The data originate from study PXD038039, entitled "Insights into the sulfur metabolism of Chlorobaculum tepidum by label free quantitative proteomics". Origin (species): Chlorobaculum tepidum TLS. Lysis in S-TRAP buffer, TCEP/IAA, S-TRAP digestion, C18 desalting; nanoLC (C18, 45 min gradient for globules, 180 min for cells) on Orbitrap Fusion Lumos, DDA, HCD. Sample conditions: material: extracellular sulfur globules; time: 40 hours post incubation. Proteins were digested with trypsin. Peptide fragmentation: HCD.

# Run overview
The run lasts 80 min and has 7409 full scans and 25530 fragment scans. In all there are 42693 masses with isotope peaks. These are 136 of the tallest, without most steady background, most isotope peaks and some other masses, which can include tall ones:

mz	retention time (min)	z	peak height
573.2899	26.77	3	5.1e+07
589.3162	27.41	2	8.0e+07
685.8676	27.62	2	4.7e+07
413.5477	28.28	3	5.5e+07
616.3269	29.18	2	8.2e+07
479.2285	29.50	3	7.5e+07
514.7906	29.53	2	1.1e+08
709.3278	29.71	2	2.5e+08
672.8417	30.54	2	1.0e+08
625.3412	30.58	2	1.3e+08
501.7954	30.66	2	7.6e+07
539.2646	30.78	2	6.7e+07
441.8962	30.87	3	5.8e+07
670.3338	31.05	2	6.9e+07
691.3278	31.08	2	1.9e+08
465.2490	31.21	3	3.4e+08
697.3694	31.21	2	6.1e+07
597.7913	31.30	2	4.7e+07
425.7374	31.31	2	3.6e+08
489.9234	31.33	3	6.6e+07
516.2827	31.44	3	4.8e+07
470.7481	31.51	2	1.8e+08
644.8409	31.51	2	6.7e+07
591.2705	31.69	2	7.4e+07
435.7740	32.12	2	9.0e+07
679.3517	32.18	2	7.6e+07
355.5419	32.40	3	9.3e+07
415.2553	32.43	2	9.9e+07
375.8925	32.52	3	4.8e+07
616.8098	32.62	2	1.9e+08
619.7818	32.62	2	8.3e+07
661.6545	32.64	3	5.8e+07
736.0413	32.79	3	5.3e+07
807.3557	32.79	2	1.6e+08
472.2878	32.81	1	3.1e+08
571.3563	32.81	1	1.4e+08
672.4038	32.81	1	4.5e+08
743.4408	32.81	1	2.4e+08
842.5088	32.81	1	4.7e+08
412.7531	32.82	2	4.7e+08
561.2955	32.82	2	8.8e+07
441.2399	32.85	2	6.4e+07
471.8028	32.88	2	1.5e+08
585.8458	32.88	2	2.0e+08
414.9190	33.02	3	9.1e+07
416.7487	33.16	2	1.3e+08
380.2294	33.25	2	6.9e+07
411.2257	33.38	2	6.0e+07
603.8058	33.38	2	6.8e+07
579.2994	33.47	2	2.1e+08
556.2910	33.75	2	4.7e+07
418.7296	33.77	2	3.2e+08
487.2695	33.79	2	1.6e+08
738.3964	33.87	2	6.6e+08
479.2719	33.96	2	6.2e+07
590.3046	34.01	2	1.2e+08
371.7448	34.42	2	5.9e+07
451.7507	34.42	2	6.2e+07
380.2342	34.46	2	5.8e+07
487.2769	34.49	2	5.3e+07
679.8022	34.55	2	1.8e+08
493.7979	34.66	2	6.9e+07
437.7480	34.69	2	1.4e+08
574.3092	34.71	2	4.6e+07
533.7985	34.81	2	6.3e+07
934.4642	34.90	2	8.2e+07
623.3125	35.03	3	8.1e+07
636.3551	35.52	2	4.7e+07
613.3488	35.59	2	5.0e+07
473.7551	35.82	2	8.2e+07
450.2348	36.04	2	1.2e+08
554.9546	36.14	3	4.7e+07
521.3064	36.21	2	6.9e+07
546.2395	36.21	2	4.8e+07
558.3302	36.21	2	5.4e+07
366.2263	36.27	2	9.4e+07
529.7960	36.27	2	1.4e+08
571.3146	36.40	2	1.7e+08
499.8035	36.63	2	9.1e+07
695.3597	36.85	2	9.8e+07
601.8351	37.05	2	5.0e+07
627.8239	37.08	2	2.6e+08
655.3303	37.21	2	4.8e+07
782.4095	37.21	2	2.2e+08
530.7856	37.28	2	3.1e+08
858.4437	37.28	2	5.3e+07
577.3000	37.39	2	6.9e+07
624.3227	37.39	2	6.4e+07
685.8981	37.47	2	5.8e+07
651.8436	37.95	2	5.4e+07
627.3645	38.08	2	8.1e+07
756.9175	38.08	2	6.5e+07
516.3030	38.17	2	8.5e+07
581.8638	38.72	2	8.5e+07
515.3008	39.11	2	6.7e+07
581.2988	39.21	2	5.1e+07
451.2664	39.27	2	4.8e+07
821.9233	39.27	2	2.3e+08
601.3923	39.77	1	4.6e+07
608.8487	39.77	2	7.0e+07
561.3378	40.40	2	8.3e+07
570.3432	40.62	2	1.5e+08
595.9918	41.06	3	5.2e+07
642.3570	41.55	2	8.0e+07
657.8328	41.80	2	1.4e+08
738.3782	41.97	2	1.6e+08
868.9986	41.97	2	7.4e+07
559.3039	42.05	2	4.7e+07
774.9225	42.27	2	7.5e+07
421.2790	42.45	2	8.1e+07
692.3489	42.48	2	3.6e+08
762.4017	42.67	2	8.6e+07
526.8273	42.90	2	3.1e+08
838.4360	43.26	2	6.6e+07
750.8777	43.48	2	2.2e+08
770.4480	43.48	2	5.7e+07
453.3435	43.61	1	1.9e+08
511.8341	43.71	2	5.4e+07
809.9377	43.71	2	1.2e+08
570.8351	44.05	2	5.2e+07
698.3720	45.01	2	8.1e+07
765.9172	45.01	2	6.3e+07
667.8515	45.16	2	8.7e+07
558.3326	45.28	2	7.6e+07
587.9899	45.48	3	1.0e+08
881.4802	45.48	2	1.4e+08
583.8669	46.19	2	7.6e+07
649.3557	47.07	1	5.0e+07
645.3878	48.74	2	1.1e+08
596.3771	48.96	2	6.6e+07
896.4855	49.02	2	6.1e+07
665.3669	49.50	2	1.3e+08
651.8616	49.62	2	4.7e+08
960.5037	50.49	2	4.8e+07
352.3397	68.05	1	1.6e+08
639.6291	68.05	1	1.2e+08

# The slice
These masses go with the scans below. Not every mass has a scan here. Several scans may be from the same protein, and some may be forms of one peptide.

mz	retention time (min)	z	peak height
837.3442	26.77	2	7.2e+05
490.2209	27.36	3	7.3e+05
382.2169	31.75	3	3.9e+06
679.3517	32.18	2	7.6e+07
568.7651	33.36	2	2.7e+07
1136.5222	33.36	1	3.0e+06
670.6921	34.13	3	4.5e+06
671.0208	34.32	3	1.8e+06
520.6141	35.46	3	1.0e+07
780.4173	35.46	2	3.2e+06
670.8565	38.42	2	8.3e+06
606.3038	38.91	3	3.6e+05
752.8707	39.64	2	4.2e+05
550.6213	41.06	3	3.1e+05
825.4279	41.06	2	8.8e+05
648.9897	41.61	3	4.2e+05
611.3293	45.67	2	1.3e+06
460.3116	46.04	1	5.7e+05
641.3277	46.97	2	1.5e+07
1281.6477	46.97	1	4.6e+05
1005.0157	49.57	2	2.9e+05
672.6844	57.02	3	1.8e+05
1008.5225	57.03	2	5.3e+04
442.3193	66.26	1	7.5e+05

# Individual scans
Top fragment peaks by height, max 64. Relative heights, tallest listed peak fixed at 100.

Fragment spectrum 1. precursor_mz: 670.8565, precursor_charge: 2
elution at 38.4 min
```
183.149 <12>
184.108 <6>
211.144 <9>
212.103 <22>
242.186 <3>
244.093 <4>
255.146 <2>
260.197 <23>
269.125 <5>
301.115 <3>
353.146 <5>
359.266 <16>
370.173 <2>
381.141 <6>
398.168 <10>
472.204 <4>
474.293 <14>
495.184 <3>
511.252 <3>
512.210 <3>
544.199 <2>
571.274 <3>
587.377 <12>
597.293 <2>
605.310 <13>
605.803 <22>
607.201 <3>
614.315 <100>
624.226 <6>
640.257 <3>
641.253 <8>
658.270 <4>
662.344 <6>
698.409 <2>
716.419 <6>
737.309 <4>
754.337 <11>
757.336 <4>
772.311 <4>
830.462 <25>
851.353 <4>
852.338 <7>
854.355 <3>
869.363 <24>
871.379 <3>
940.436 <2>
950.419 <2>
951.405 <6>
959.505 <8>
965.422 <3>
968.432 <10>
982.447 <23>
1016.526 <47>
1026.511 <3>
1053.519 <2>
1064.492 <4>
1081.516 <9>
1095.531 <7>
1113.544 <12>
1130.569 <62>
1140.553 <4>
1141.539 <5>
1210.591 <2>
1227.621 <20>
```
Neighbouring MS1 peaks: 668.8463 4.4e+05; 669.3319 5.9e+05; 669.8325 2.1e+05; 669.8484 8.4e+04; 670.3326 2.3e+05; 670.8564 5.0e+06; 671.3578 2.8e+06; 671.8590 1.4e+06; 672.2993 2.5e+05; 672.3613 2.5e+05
Marked peaks: 614.315: y11++; 1130.569: y10; 1016.526: y9; 830.462: y7; 260.197: y2; 982.447: b9; 212.103: int(PN); 605.803: y11-NH3++; 1227.621: y11; 359.266: y3; 474.293: y4; 605.310: y11-H2O++; 587.377: y5; 183.149: a2; 1113.544: y10-NH3; 754.337: b7; 398.168: int(PNGE); 211.144: b2; 1081.516: b10; 959.505: y8; 641.253: int(PNGENE); 662.344: p-NH3++; 184.108: int(PN-CO); 716.419: y6; 269.125: int(PNG); 244.093: int(EN); 472.204: int(NELD); 1064.492: b10-NH3; 737.309: b7-NH3; 242.186: y2-H2O; 301.115: int(NGE); 512.210: int(PNGEN); 511.252: b5; 965.422: b9-NH3; 1053.519: a10; 698.409: y6-H2O; 1210.591: y11-NH3
First choice: IPNGENELDVLK
Confidence: 0.99

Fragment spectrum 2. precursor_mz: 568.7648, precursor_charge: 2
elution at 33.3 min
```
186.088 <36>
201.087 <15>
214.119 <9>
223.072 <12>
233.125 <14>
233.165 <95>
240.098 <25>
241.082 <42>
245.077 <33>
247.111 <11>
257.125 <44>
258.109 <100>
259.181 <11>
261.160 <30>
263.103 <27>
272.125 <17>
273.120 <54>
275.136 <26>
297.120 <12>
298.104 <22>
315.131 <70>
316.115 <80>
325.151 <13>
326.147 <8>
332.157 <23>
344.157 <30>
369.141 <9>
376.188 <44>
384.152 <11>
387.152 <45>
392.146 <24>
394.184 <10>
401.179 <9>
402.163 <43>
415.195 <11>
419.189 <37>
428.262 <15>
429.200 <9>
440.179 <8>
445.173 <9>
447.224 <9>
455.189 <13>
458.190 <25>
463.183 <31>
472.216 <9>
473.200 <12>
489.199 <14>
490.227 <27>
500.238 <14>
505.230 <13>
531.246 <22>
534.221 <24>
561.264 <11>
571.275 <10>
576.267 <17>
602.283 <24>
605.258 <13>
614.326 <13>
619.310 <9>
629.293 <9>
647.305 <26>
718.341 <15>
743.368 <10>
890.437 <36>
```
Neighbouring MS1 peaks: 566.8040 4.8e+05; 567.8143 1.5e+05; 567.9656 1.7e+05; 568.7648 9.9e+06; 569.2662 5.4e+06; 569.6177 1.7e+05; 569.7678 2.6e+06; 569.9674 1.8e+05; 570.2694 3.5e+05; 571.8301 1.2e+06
Marked peaks: 258.109: y2-NH3; 233.165: a2; 316.115: int(DEA); 315.131: y3-NH3; 273.120: int(SGQ); 387.152: int(DEAA); 376.188: b3; 257.125: y2-H2O; 402.163: y4-NH3; 419.189: y4; 463.183: int(FDEA); 344.157: int(ASGQ); 261.160: b2; 490.227: y5; 647.305: b6; 275.136: y2; 392.146: int(FDE); 332.157: y3; 298.104: int(DEA-H2O); 272.125: int(EAA); 576.267: b5; 718.341: b7; 505.230: b4; 473.200: y5-NH3; 561.264: y6; 619.310: a6; 214.119: int(AAA); 401.179: y4-H2O; 629.293: b6-H2O; 472.216: y5-H2O
First choice: LFDEAAASGQQ
Confidence: 0.99
Likely interfering peptide: VM[+15.9949]FEADGVPR, charge 2, m/z 568.77; its peaks: 247.111: b2; 428.262: y4; 614.326: y6; 743.368: y7; 890.437: y8

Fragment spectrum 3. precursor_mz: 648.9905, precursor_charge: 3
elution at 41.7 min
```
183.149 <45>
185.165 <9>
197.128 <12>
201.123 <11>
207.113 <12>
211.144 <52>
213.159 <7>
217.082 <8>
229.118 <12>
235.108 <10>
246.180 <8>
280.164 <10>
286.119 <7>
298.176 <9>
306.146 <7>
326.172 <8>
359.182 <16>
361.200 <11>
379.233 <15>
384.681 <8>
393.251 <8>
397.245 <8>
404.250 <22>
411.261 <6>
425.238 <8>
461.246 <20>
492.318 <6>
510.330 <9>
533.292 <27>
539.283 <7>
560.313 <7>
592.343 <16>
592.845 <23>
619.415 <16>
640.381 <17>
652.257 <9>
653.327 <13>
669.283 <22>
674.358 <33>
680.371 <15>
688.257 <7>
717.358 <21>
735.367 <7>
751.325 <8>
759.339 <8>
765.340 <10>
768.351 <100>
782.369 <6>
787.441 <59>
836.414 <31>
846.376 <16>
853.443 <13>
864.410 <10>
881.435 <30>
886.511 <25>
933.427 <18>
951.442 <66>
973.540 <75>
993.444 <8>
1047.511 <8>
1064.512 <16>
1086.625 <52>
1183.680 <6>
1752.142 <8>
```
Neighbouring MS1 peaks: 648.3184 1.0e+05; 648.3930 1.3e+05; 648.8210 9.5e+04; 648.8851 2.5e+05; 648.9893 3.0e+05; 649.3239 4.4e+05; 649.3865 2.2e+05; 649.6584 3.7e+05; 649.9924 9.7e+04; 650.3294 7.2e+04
Marked peaks: 768.351: b7; 951.442: y8; 836.414: y7; 881.435: b8; 533.292: y5; 669.283: int(PLDNND); 404.250: y4; 717.358: y6-H2O; 933.427: y8-H2O; 359.182: y6-H2O++; 653.327: b6; 853.443: a8; 197.128: b2; 864.410: b8-NH3; 751.325: b7-NH3; 397.245: a4; 425.238: b4; 326.172: int(PLD); 246.180: y2; 735.367: y6; 539.283: b5
First choice: VPLDNNDLIDTW[+15.9949]EGTVK
Confidence: 0.90

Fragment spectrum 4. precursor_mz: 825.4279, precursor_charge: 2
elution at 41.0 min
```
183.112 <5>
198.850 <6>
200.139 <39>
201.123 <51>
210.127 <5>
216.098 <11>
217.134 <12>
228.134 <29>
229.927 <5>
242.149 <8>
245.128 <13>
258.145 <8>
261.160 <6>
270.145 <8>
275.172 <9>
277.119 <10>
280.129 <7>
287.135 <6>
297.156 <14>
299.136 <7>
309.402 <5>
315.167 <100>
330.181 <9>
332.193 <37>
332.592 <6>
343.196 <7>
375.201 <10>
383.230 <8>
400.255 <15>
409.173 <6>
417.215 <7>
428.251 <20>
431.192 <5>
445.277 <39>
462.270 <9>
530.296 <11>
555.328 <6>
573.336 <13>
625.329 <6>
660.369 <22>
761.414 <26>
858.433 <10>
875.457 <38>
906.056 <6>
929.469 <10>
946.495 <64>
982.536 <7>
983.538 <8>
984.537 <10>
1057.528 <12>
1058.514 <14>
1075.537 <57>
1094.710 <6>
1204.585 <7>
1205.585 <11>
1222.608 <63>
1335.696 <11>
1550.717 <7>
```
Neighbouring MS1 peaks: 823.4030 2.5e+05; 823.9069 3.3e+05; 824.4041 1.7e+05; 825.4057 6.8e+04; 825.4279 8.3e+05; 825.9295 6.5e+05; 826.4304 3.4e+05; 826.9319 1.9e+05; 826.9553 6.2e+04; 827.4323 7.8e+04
Marked peaks: 315.167: b3; 946.495: y9; 1222.608: y11; 1075.537: y10; 201.123: b2; 445.277: y4; 200.139: int(LN-CO); 875.457: y8; 332.193: y3; 228.134: int(LN); 761.414: y7; 660.369: y6; 428.251: b4; 400.255: a4; 297.156: b3-H2O; 1058.514: y10-NH3; 573.336: y5; 1057.528: y10-H2O; 216.098: int(NT); 1205.585: b11; 1335.696: y12; 277.119: int(FE); 929.469: y9-NH3; 858.433: y8-NH3; 375.201: int(NLF); 275.172: y2; 242.149: int(QI); 258.145: y2-NH3; 287.135: int(ANT); 261.160: int(LF); 183.112: b2-H2O; 431.192: int(NTSQ)
First choice: SLNLFEANTSQIGQK
Confidence: 0.99

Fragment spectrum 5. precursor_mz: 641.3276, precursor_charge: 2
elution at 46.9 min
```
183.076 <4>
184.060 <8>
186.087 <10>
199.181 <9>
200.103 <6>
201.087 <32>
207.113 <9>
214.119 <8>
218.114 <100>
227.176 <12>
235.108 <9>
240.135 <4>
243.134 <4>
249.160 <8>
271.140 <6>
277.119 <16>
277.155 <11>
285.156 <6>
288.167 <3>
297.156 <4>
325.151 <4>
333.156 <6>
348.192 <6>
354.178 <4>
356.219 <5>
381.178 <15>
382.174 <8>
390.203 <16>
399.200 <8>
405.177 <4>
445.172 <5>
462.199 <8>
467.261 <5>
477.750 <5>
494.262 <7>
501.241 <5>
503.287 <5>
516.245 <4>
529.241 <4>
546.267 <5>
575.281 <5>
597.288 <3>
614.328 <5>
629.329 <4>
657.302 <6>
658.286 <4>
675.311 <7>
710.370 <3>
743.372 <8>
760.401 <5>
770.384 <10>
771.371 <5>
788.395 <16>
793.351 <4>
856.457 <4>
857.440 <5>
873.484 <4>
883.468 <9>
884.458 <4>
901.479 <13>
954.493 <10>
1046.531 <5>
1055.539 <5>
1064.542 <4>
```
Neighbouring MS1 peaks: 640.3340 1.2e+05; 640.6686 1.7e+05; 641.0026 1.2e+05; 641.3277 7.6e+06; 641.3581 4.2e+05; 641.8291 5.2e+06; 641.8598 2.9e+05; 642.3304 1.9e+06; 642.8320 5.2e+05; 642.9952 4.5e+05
Marked peaks: 218.114: y2; 201.087: y2-NH3; 390.203: int(FEI); 277.119: int(FE); 788.395: b8; 381.178: y3; 901.479: b9; 227.176: int(IL); 277.155: int(LY); 770.384: b8-H2O; 186.087: int(GQ); 199.181: int(IL-CO); 207.113: int(YA-CO); 235.108: int(YA); 214.119: b3; 462.199: int(GQFE); 382.174: b5-NH3; 249.160: int(LY-CO); 399.200: b5; 675.311: b7; 494.262: y4; 285.156: int(VGQ); 333.156: int(GQF); 657.302: b7-H2O; 200.103: y2-H2O; 271.140: b4; 348.192: int(LYA); 503.287: int(FEIL); 1046.531: b10-H2O; 546.267: b6; 760.401: a8; 356.219: int(EIL); 771.371: b8-NH3; 884.458: b9-NH3; 529.241: b6-NH3; 1064.542: b10; 658.286: b7-NH3; 405.177: int(QFE); 873.484: a9; 243.134: int(EI)
First choice: GGVGQFEILYAQ
Confidence: 0.99

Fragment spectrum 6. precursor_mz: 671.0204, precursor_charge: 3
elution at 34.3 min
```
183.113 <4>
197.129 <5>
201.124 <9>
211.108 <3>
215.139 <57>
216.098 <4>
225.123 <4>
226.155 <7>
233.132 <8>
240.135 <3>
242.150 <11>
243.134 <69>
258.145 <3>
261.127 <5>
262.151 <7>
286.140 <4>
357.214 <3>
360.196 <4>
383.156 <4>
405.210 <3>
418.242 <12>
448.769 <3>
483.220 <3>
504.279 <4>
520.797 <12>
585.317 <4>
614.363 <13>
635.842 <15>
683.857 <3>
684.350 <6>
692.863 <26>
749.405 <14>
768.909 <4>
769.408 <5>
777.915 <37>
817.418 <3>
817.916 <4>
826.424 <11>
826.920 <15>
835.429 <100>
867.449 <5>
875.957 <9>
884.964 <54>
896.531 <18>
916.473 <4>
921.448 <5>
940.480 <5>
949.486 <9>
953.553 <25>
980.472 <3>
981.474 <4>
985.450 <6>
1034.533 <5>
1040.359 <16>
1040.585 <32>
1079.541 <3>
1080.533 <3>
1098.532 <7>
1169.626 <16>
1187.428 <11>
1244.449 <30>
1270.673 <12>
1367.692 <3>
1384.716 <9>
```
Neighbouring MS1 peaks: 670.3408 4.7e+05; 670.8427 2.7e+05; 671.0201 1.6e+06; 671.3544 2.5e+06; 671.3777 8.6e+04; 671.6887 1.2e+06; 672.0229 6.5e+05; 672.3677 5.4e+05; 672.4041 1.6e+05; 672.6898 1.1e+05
Marked peaks: 835.429: y17++; 243.134: b2; 215.139: a2; 884.964: y18++; 777.915: y16++; 1040.585: y11; 692.863: y14++; 953.553: y10; 896.531: y9; 1169.626: y12; 635.842: y13++; 826.920: y17-NH3++; 749.405: y15++; 614.363: y6; 418.242: y4; 520.797: y11++; 1270.673: y13; 826.424: y17-H2O++; 875.957: y18-H2O++; 1384.716: y14; 949.486: y19++; 262.151: y2; 226.155: int(PK); 684.350: y14-NH3++; 940.480: y19-H2O++; 197.129: int(PV); 769.408: y16-NH3++; 585.317: y12++; 286.140: int(N[+0.9840]GL); 216.098: int(NT); 225.123: b2-H2O; 768.909: y16-H2O++; 683.857: y14-H2O++; 1367.692: y14-NH3; 448.769: y9++
First choice: IEVN[+0.9840]GLNTESGPKGPVGVSR
Confidence: 0.99

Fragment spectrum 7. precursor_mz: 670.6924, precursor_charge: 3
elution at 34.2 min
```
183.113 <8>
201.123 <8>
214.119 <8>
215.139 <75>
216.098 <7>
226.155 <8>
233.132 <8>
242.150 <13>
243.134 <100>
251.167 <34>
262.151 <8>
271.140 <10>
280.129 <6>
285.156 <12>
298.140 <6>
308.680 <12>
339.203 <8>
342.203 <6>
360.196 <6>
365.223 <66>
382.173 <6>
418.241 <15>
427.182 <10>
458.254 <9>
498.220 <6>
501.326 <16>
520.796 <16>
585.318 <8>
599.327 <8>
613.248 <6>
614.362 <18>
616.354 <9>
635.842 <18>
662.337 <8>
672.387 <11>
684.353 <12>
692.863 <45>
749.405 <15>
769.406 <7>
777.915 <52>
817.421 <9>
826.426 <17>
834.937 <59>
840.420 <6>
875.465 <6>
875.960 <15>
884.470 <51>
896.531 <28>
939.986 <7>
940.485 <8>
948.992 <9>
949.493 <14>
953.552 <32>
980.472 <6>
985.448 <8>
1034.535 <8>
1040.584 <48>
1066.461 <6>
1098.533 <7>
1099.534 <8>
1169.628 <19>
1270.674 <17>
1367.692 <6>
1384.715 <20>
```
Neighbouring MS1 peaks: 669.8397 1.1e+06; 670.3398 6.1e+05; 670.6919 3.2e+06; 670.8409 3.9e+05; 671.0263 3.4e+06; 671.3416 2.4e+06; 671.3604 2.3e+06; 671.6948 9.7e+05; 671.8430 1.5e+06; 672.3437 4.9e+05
Relative to scan 6, this peptide measures about 0.98 Da lighter. Recurring here: that scan's y12, y12++, y13, y13++, y14, y14++, y15++ and y16++. Shifted by that mass, divided by the ion's charge: that scan's y17++ to 834.937, y18++ to 884.470, y19++ to 948.992.
Marked peaks: 243.134: b2; 215.139: a2; 834.937: y17++; 777.915: y16++; 884.470: y18++; 1040.584: y11; 692.863: y14++; 953.552: y10; 896.531: y9; 1384.715: y14; 1169.628: y12; 635.842: y13++; 614.362: y6; 826.426: y17-NH3++; 1270.674: y13; 520.796: y11++; 749.405: y15++; 875.960: y18-NH3++; 418.241: y4; 949.493: y19++ M+1; 684.353: y14-NH3++; 285.156: int(NGL); 271.140: int(VNG); 948.992: y19++; 940.485: y19-NH3++; 226.155: int(PK); 585.318: y12++; 214.119: int(VN); 262.151: y2; 216.098: int(NT); 769.406: y16-NH3++; 939.986: y19-H2O++; 1367.692: y14-NH3; 875.465: y18-H2O++; 342.203: b3
First choice: IEVNGLNTESGPKGPVGVSR
Confidence: 0.99

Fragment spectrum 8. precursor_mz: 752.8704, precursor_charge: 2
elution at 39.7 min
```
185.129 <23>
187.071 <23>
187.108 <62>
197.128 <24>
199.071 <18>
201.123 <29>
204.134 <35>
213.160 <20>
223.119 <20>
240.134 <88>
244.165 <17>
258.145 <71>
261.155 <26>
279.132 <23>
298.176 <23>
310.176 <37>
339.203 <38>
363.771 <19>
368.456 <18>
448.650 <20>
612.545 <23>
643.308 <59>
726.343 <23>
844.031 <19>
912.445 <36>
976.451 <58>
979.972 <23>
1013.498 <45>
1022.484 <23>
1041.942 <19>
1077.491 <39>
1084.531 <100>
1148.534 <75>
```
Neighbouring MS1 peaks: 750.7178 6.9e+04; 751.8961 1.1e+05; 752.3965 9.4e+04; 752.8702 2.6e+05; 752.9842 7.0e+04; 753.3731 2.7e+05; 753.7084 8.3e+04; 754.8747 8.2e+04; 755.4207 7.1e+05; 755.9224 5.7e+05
Marked peaks: 1084.531: y10-CH4SO; 240.134: b3-H2O; 1148.534: y10; 258.145: b3; 643.308: y5; 976.451: y8; 1013.498: y9-CH4SO; 1077.491: y9; 339.203: b4-H2O; 310.176: y2; 912.445: y8-CH4SO; 726.343: y6-CH4SO
First choice: GISVATSVM[+15.9949]GFEYK
Confidence: 0.90

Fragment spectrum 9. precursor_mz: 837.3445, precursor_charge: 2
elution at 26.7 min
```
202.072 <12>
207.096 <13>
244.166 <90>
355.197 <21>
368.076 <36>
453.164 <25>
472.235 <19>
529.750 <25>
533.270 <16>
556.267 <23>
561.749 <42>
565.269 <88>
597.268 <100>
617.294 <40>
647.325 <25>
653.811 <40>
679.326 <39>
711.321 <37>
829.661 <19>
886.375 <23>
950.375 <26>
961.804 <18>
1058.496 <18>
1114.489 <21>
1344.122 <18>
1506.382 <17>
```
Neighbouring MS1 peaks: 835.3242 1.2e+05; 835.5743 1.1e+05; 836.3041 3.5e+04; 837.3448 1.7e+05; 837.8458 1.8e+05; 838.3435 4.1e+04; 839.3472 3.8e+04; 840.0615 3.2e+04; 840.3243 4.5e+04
Marked peaks: no ion series assigned
First choice: not identified

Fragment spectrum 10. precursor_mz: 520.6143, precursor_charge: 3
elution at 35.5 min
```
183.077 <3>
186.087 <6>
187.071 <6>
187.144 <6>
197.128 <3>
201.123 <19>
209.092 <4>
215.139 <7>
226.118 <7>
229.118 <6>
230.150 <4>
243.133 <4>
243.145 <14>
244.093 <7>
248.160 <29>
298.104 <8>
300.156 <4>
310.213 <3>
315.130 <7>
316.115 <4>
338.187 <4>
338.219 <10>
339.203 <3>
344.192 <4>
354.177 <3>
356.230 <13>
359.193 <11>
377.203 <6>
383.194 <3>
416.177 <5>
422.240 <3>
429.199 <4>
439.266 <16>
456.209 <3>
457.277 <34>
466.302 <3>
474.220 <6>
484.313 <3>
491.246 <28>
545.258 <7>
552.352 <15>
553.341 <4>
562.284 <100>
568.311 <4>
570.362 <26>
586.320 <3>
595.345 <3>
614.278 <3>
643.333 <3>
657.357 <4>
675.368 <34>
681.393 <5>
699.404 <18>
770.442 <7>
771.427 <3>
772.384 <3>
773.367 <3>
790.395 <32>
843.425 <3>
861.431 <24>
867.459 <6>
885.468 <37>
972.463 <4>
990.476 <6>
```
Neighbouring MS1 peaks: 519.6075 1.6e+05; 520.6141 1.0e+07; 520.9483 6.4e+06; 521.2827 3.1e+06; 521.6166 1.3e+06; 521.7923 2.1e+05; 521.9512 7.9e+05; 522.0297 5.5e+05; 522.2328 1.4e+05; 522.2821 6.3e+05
Marked peaks: 562.284: y5; 885.468: b8; 675.368: y6; 457.277: b4; 790.395: y7; 248.160: y2; 491.246: y4; 570.362: b5; 861.431: y8; 201.123: int(DI-CO); 699.404: b6; 439.266: b4-H2O; 552.352: b5-H2O; 243.145: b2; 356.230: b3; 359.193: y3-H2O; 338.219: b3-H2O; 298.104: int(EAD-H2O); 226.118: b2-NH3; 244.093: int(NE); 770.442: b7; 315.130: int(ANE); 545.258: y5-NH3; 215.139: int(LT); 377.203: y3; 867.459: b8-H2O; 186.087: int(AN); 474.220: y4-NH3; 187.071: int(AD); 187.144: int(LT-CO); 229.118: int(DI); 990.476: y9; 416.177: int(ANET); 681.393: b6-H2O; 972.463: y9-H2O; 230.150: y2-H2O; 300.156: int(ADI); 243.133: int(IE); 316.115: int(EAD); 338.187: y6++; 657.357: y6-H2O; 429.199: int(IEAD); 772.384: y7-H2O; 773.367: y7-NH3; 197.128: int(LT-H2O); 339.203: b3-NH3; 843.425: y8-H2O
First choice: NKLTIEADIANETK
Confidence: 0.99

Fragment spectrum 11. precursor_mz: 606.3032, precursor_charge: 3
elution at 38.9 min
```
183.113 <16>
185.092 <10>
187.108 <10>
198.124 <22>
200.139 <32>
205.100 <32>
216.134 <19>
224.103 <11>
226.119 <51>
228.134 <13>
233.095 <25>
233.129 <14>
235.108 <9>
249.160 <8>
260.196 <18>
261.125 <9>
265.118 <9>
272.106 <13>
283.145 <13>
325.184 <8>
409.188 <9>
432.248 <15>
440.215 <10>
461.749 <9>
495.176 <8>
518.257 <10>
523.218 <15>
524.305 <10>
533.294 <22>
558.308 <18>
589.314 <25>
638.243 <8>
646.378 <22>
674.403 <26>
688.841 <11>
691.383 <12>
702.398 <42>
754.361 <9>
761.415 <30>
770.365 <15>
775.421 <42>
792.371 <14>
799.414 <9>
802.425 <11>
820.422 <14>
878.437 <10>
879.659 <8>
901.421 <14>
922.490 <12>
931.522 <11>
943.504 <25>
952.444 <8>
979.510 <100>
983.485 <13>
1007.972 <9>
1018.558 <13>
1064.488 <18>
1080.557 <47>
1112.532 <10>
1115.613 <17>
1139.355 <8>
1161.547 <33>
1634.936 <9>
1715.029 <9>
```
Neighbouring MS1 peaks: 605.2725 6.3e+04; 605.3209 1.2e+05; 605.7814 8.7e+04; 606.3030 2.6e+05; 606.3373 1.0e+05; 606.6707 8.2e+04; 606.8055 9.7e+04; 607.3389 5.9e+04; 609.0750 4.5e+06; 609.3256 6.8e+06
Marked peaks: no ion series assigned
First choice: no reliable match

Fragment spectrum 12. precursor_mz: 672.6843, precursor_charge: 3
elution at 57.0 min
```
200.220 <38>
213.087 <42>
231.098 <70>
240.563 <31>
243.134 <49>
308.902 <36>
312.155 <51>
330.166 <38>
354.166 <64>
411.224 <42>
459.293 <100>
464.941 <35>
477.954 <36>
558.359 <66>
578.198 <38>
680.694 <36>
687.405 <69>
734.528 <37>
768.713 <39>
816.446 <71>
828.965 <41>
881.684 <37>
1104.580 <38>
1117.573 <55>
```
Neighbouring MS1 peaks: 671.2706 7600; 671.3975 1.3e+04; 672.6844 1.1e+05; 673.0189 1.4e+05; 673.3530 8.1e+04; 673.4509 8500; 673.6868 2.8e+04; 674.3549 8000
Marked peaks: 459.293: y4; 816.446: y7; 231.098: a2; 687.405: y6; 558.359: y5; 354.166: b3-H2O; 1117.573: y10; 312.155: int(LES-H2O); 243.134: int(EL); 330.166: int(LES)
First choice: EELESIVVETAEEVAQLK
Confidence: 0.90

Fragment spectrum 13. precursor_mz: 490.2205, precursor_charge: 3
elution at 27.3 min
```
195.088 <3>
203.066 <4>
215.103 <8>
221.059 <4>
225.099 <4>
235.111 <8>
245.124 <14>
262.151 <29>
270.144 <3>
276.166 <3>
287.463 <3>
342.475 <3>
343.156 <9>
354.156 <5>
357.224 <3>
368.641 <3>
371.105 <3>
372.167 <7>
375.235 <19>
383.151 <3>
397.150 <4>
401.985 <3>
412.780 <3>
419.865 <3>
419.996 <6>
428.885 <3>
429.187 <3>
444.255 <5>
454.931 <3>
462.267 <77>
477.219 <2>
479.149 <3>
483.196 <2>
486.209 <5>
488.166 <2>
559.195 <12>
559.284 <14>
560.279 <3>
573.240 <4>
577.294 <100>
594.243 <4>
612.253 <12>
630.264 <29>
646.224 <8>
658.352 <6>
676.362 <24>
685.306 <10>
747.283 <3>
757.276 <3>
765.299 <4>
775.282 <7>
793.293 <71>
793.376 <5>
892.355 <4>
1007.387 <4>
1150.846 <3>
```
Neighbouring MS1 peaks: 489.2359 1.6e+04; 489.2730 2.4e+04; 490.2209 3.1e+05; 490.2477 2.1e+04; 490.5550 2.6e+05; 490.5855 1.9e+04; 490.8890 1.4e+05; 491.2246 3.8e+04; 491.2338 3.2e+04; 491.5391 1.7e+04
Marked peaks: 577.294: y5; 462.267: y4; 793.293: b8; 262.151: y2; 630.264: b7; 676.362: y6; 375.235: y3; 559.284: y5-H2O; 245.124: y2-NH3; 612.253: b7-H2O; 235.111: b2; 215.103: int(VD); 775.282: b8-H2O; 372.167: b3; 658.352: y6-H2O; 354.156: b3-H2O; 444.255: y4-H2O; 486.209: b5; 573.240: b6; 225.099: int(SH); 765.299: a8; 203.066: int(DS); 1007.387: b10; 397.150: b8++; 221.059: int(GM[+31.9898]); 892.355: b9; 357.224: y3-H2O; 429.187: b4; 195.088: int(HG)
First choice: FSHGGSGM[+31.9898]VDSISR
Confidence: 0.90

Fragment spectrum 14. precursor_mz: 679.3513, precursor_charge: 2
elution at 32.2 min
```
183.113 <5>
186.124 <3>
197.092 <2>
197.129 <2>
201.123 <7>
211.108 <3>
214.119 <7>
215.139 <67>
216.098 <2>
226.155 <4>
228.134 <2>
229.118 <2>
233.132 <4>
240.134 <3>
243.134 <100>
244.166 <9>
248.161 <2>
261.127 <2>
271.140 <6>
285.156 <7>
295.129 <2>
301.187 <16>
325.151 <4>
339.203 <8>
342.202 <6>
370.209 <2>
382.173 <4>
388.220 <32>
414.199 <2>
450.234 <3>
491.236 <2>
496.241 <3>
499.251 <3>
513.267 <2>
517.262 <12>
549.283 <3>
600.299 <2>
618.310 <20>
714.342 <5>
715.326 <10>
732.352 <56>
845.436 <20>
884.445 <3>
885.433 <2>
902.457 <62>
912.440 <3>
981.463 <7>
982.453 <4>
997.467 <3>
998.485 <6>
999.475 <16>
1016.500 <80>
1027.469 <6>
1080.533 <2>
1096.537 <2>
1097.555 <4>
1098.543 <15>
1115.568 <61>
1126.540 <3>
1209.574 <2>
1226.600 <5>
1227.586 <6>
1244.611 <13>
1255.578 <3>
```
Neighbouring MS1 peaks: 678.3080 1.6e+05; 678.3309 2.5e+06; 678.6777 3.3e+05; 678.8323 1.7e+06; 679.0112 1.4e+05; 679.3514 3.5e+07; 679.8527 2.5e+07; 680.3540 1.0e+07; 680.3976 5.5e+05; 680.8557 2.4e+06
Against scan 7, the neutral mass is about 652.37 Da lighter. Shared peaks include that scan's b2 and b3. Shifted by that mass: scan 7's y9 to 244.166 (y2 here), y10 to 301.187 (y3 here), y11 to 388.220 (y4 here), y12 to 517.262 (y5 here), y13 to 618.310 (y6 here).
Marked peaks: 243.134: b2; 1016.500: y10; 215.139: a2; 902.457: y9; 1115.568: y11; 732.352: y7; 388.220: y4; 618.310: y6; 845.436: y8; 301.187: y3; 999.475: y10-NH3; 1098.543: y11-NH3; 1244.611: y12; 517.262: y5; 715.326: y7-NH3; 244.166: y2; 201.123: int(EV-CO); 285.156: int(NGL); 214.119: int(VN); 342.202: b3; 1227.586: y12-NH3; 998.485: y10-H2O; 271.140: int(VNG); 1226.600: y12-H2O; 714.342: y7-H2O; 1097.555: y11-H2O; 226.155: y2-H2O; 499.251: y5-H2O; 211.108: int(EV-H2O); 549.283: y11-H2O++; 884.445: y9-H2O; 186.124: int(VN-CO); 496.241: b5-NH3; 600.299: y6-H2O; 885.433: y9-NH3; 229.118: int(EV); 216.098: int(NT); 1096.537: b11-H2O; 513.267: b5; 370.209: y4-H2O; 228.134: int(LN)
First choice: IEVNGLNTESGPK
Confidence: 0.99

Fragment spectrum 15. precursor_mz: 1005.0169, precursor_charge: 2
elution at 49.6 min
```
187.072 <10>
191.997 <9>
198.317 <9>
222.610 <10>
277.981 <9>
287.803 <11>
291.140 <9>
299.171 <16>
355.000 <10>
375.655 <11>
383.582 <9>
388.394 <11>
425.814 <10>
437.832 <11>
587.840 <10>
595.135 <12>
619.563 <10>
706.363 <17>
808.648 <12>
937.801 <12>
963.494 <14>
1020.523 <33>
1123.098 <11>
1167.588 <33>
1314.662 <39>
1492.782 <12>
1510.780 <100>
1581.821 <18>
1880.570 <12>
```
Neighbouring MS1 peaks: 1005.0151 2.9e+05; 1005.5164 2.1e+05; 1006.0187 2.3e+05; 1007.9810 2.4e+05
Marked peaks: 1510.780: y14; 1314.662: y12; 1020.523: y10; 1167.588: y11; 1581.821: y15; 706.363: y6; 299.171: int(GLQ); 963.494: y9; 1492.782: y14-H2O; 187.072: b2
First choice: EGLQAPVFFGSAVNNFGVR
Confidence: 0.90

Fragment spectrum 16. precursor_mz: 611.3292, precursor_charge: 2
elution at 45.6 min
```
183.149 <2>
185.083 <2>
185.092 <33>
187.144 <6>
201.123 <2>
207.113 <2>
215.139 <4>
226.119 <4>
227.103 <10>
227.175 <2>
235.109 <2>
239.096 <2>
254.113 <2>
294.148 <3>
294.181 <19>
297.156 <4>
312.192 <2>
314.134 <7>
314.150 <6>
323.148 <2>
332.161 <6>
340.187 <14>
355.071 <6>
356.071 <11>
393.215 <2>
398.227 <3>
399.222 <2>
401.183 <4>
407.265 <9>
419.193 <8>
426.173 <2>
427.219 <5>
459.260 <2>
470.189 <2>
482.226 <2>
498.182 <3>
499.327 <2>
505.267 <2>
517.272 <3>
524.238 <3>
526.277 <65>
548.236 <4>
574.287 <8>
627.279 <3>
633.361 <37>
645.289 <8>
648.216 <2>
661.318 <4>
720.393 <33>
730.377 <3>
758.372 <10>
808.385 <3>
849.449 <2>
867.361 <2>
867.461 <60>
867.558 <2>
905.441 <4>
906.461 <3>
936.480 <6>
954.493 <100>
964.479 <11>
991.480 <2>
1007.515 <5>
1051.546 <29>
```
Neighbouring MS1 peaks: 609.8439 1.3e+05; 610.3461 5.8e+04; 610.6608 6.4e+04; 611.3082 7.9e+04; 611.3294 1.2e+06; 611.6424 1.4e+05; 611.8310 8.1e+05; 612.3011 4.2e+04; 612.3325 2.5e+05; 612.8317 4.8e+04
Marked peaks: 954.493: y8; 526.277: y9++; 867.461: y7; 633.361: y5; 720.393: y6; 185.092: int(PS); 1051.546: y9; 294.181: y2; 340.187: int(PEI); 227.103: int(PE); 407.265: y3; 645.289: int(PSFSPE); 419.193: int(PSFS); 314.134: int(SPE); 314.150: int(PSF-H2O); 936.480: y8-H2O; 332.161: int(PSF); 427.219: int(SPEI); 517.272: y9-H2O++; 849.449: y7-H2O; 207.113: int(SF-CO); 235.109: int(SF)
First choice: GIPSFSPEIFK
Confidence: 0.99

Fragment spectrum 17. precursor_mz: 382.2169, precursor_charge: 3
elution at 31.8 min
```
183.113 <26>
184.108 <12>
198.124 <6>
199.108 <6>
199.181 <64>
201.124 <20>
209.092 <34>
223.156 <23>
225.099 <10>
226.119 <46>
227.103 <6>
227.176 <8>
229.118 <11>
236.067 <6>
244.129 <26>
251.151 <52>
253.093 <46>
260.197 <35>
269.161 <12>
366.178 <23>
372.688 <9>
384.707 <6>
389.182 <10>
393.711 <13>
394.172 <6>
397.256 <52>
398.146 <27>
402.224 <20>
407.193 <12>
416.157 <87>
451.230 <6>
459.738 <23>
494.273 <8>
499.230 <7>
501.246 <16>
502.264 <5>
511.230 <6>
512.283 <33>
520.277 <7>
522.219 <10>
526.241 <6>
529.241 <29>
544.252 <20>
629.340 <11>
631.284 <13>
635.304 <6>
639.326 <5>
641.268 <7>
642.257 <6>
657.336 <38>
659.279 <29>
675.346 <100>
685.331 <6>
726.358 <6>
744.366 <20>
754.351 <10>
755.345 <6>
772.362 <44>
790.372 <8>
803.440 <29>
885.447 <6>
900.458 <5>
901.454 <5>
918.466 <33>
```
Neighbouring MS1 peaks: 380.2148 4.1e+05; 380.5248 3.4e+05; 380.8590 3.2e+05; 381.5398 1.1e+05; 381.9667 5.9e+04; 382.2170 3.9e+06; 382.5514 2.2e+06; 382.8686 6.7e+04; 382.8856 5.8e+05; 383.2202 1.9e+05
Marked peaks: 675.346: y5; 416.157: int(YDH); 199.181: a2; 397.256: y3; 657.336: y5-H2O; 260.197: y2; 918.466: y7; 512.283: y4; 529.241: int(YDHL); 803.440: y6; 459.738: y7++; 366.178: int(DHL); 544.252: int(KYDH); 402.224: y6++; 393.711: y6-NH3++; 407.193: int(DKY); 522.219: int(DKYD); 494.273: y4-H2O; 227.176: b2; 520.277: int(LDKY); 885.447: b7; 901.454: y7-H2O M+1; 900.458: y7-H2O
First choice: LLDKYDHLK
Confidence: 0.99

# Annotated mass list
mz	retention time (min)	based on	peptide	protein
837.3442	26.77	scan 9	unknown	-
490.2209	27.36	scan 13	FSHGGSGM[+31.9898]VDSISR	fmoA
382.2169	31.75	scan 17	LLDKYDHLK	C4-type zinc ribbon domain-containing protein (Q8KCN8)
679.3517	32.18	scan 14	IEVNGLNTESGPK	fmoA
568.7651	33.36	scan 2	LFDEAAASGQQ	C4-type zinc ribbon domain-containing protein (Q8KCN8)
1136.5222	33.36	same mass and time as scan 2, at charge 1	LFDEAAASGQQ	C4-type zinc ribbon domain-containing protein (Q8KCN8)
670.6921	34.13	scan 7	IEVNGLNTESGPKGPVGVSR	fmoA
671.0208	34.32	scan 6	IEVN[+0.9840]GLNTESGPKGPVGVSR	fmoA
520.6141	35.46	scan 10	NKLTIEADIANETK	fmoA
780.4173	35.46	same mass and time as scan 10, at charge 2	NKLTIEADIANETK	fmoA
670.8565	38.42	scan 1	IPNGENELDVLK	DUF4295 domain-containing protein (Q8KDK6)
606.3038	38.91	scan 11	unknown	-
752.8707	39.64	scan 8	GISVATSVM[+15.9949]GFEYK	prfC
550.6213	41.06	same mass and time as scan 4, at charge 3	SLNLFEANTSQIGQK	prfC
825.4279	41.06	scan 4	SLNLFEANTSQIGQK	prfC
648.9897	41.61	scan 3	VPLDNNDLIDTW[+15.9949]EGTVK	fmoA
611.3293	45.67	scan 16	GIPSFSPEIFK	prfC
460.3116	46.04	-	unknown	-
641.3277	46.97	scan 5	GGVGQFEILYAQ	fmoA
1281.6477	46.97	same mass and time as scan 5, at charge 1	GGVGQFEILYAQ	fmoA
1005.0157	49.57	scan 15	EGLQAPVFFGSAVNNFGVR	prfC
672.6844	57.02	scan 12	EELESIVVETAEEVAQLK	C4-type zinc ribbon domain-containing protein (Q8KCN8)
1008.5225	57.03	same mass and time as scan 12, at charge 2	EELESIVVETAEEVAQLK	C4-type zinc ribbon domain-containing protein (Q8KCN8)
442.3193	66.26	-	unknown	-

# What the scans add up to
- Scans 2, 12 and 17: 3 peptides of C4-type zinc ribbon domain-containing protein (CT1375, Q8KCN8). These scans cover residues 150-167, 184-192 and 243-253 of its 253 residues.
- Scans 3, 5, 6, 7, 10, 13 and 14: 6 peptides of Bacteriochlorophyll a protein (fmoA, Q46393). These scans cover residues 80-93, 152-168, 203-222, 225-238 and 355-366 of its 366 residues.
- Scans 4, 8, 15 and 16: 4 peptides of Peptide chain release factor 3 (prfC, Q8KE72). These scans cover residues 64-77, 186-200, 245-263 and 386-396 of its 531 residues.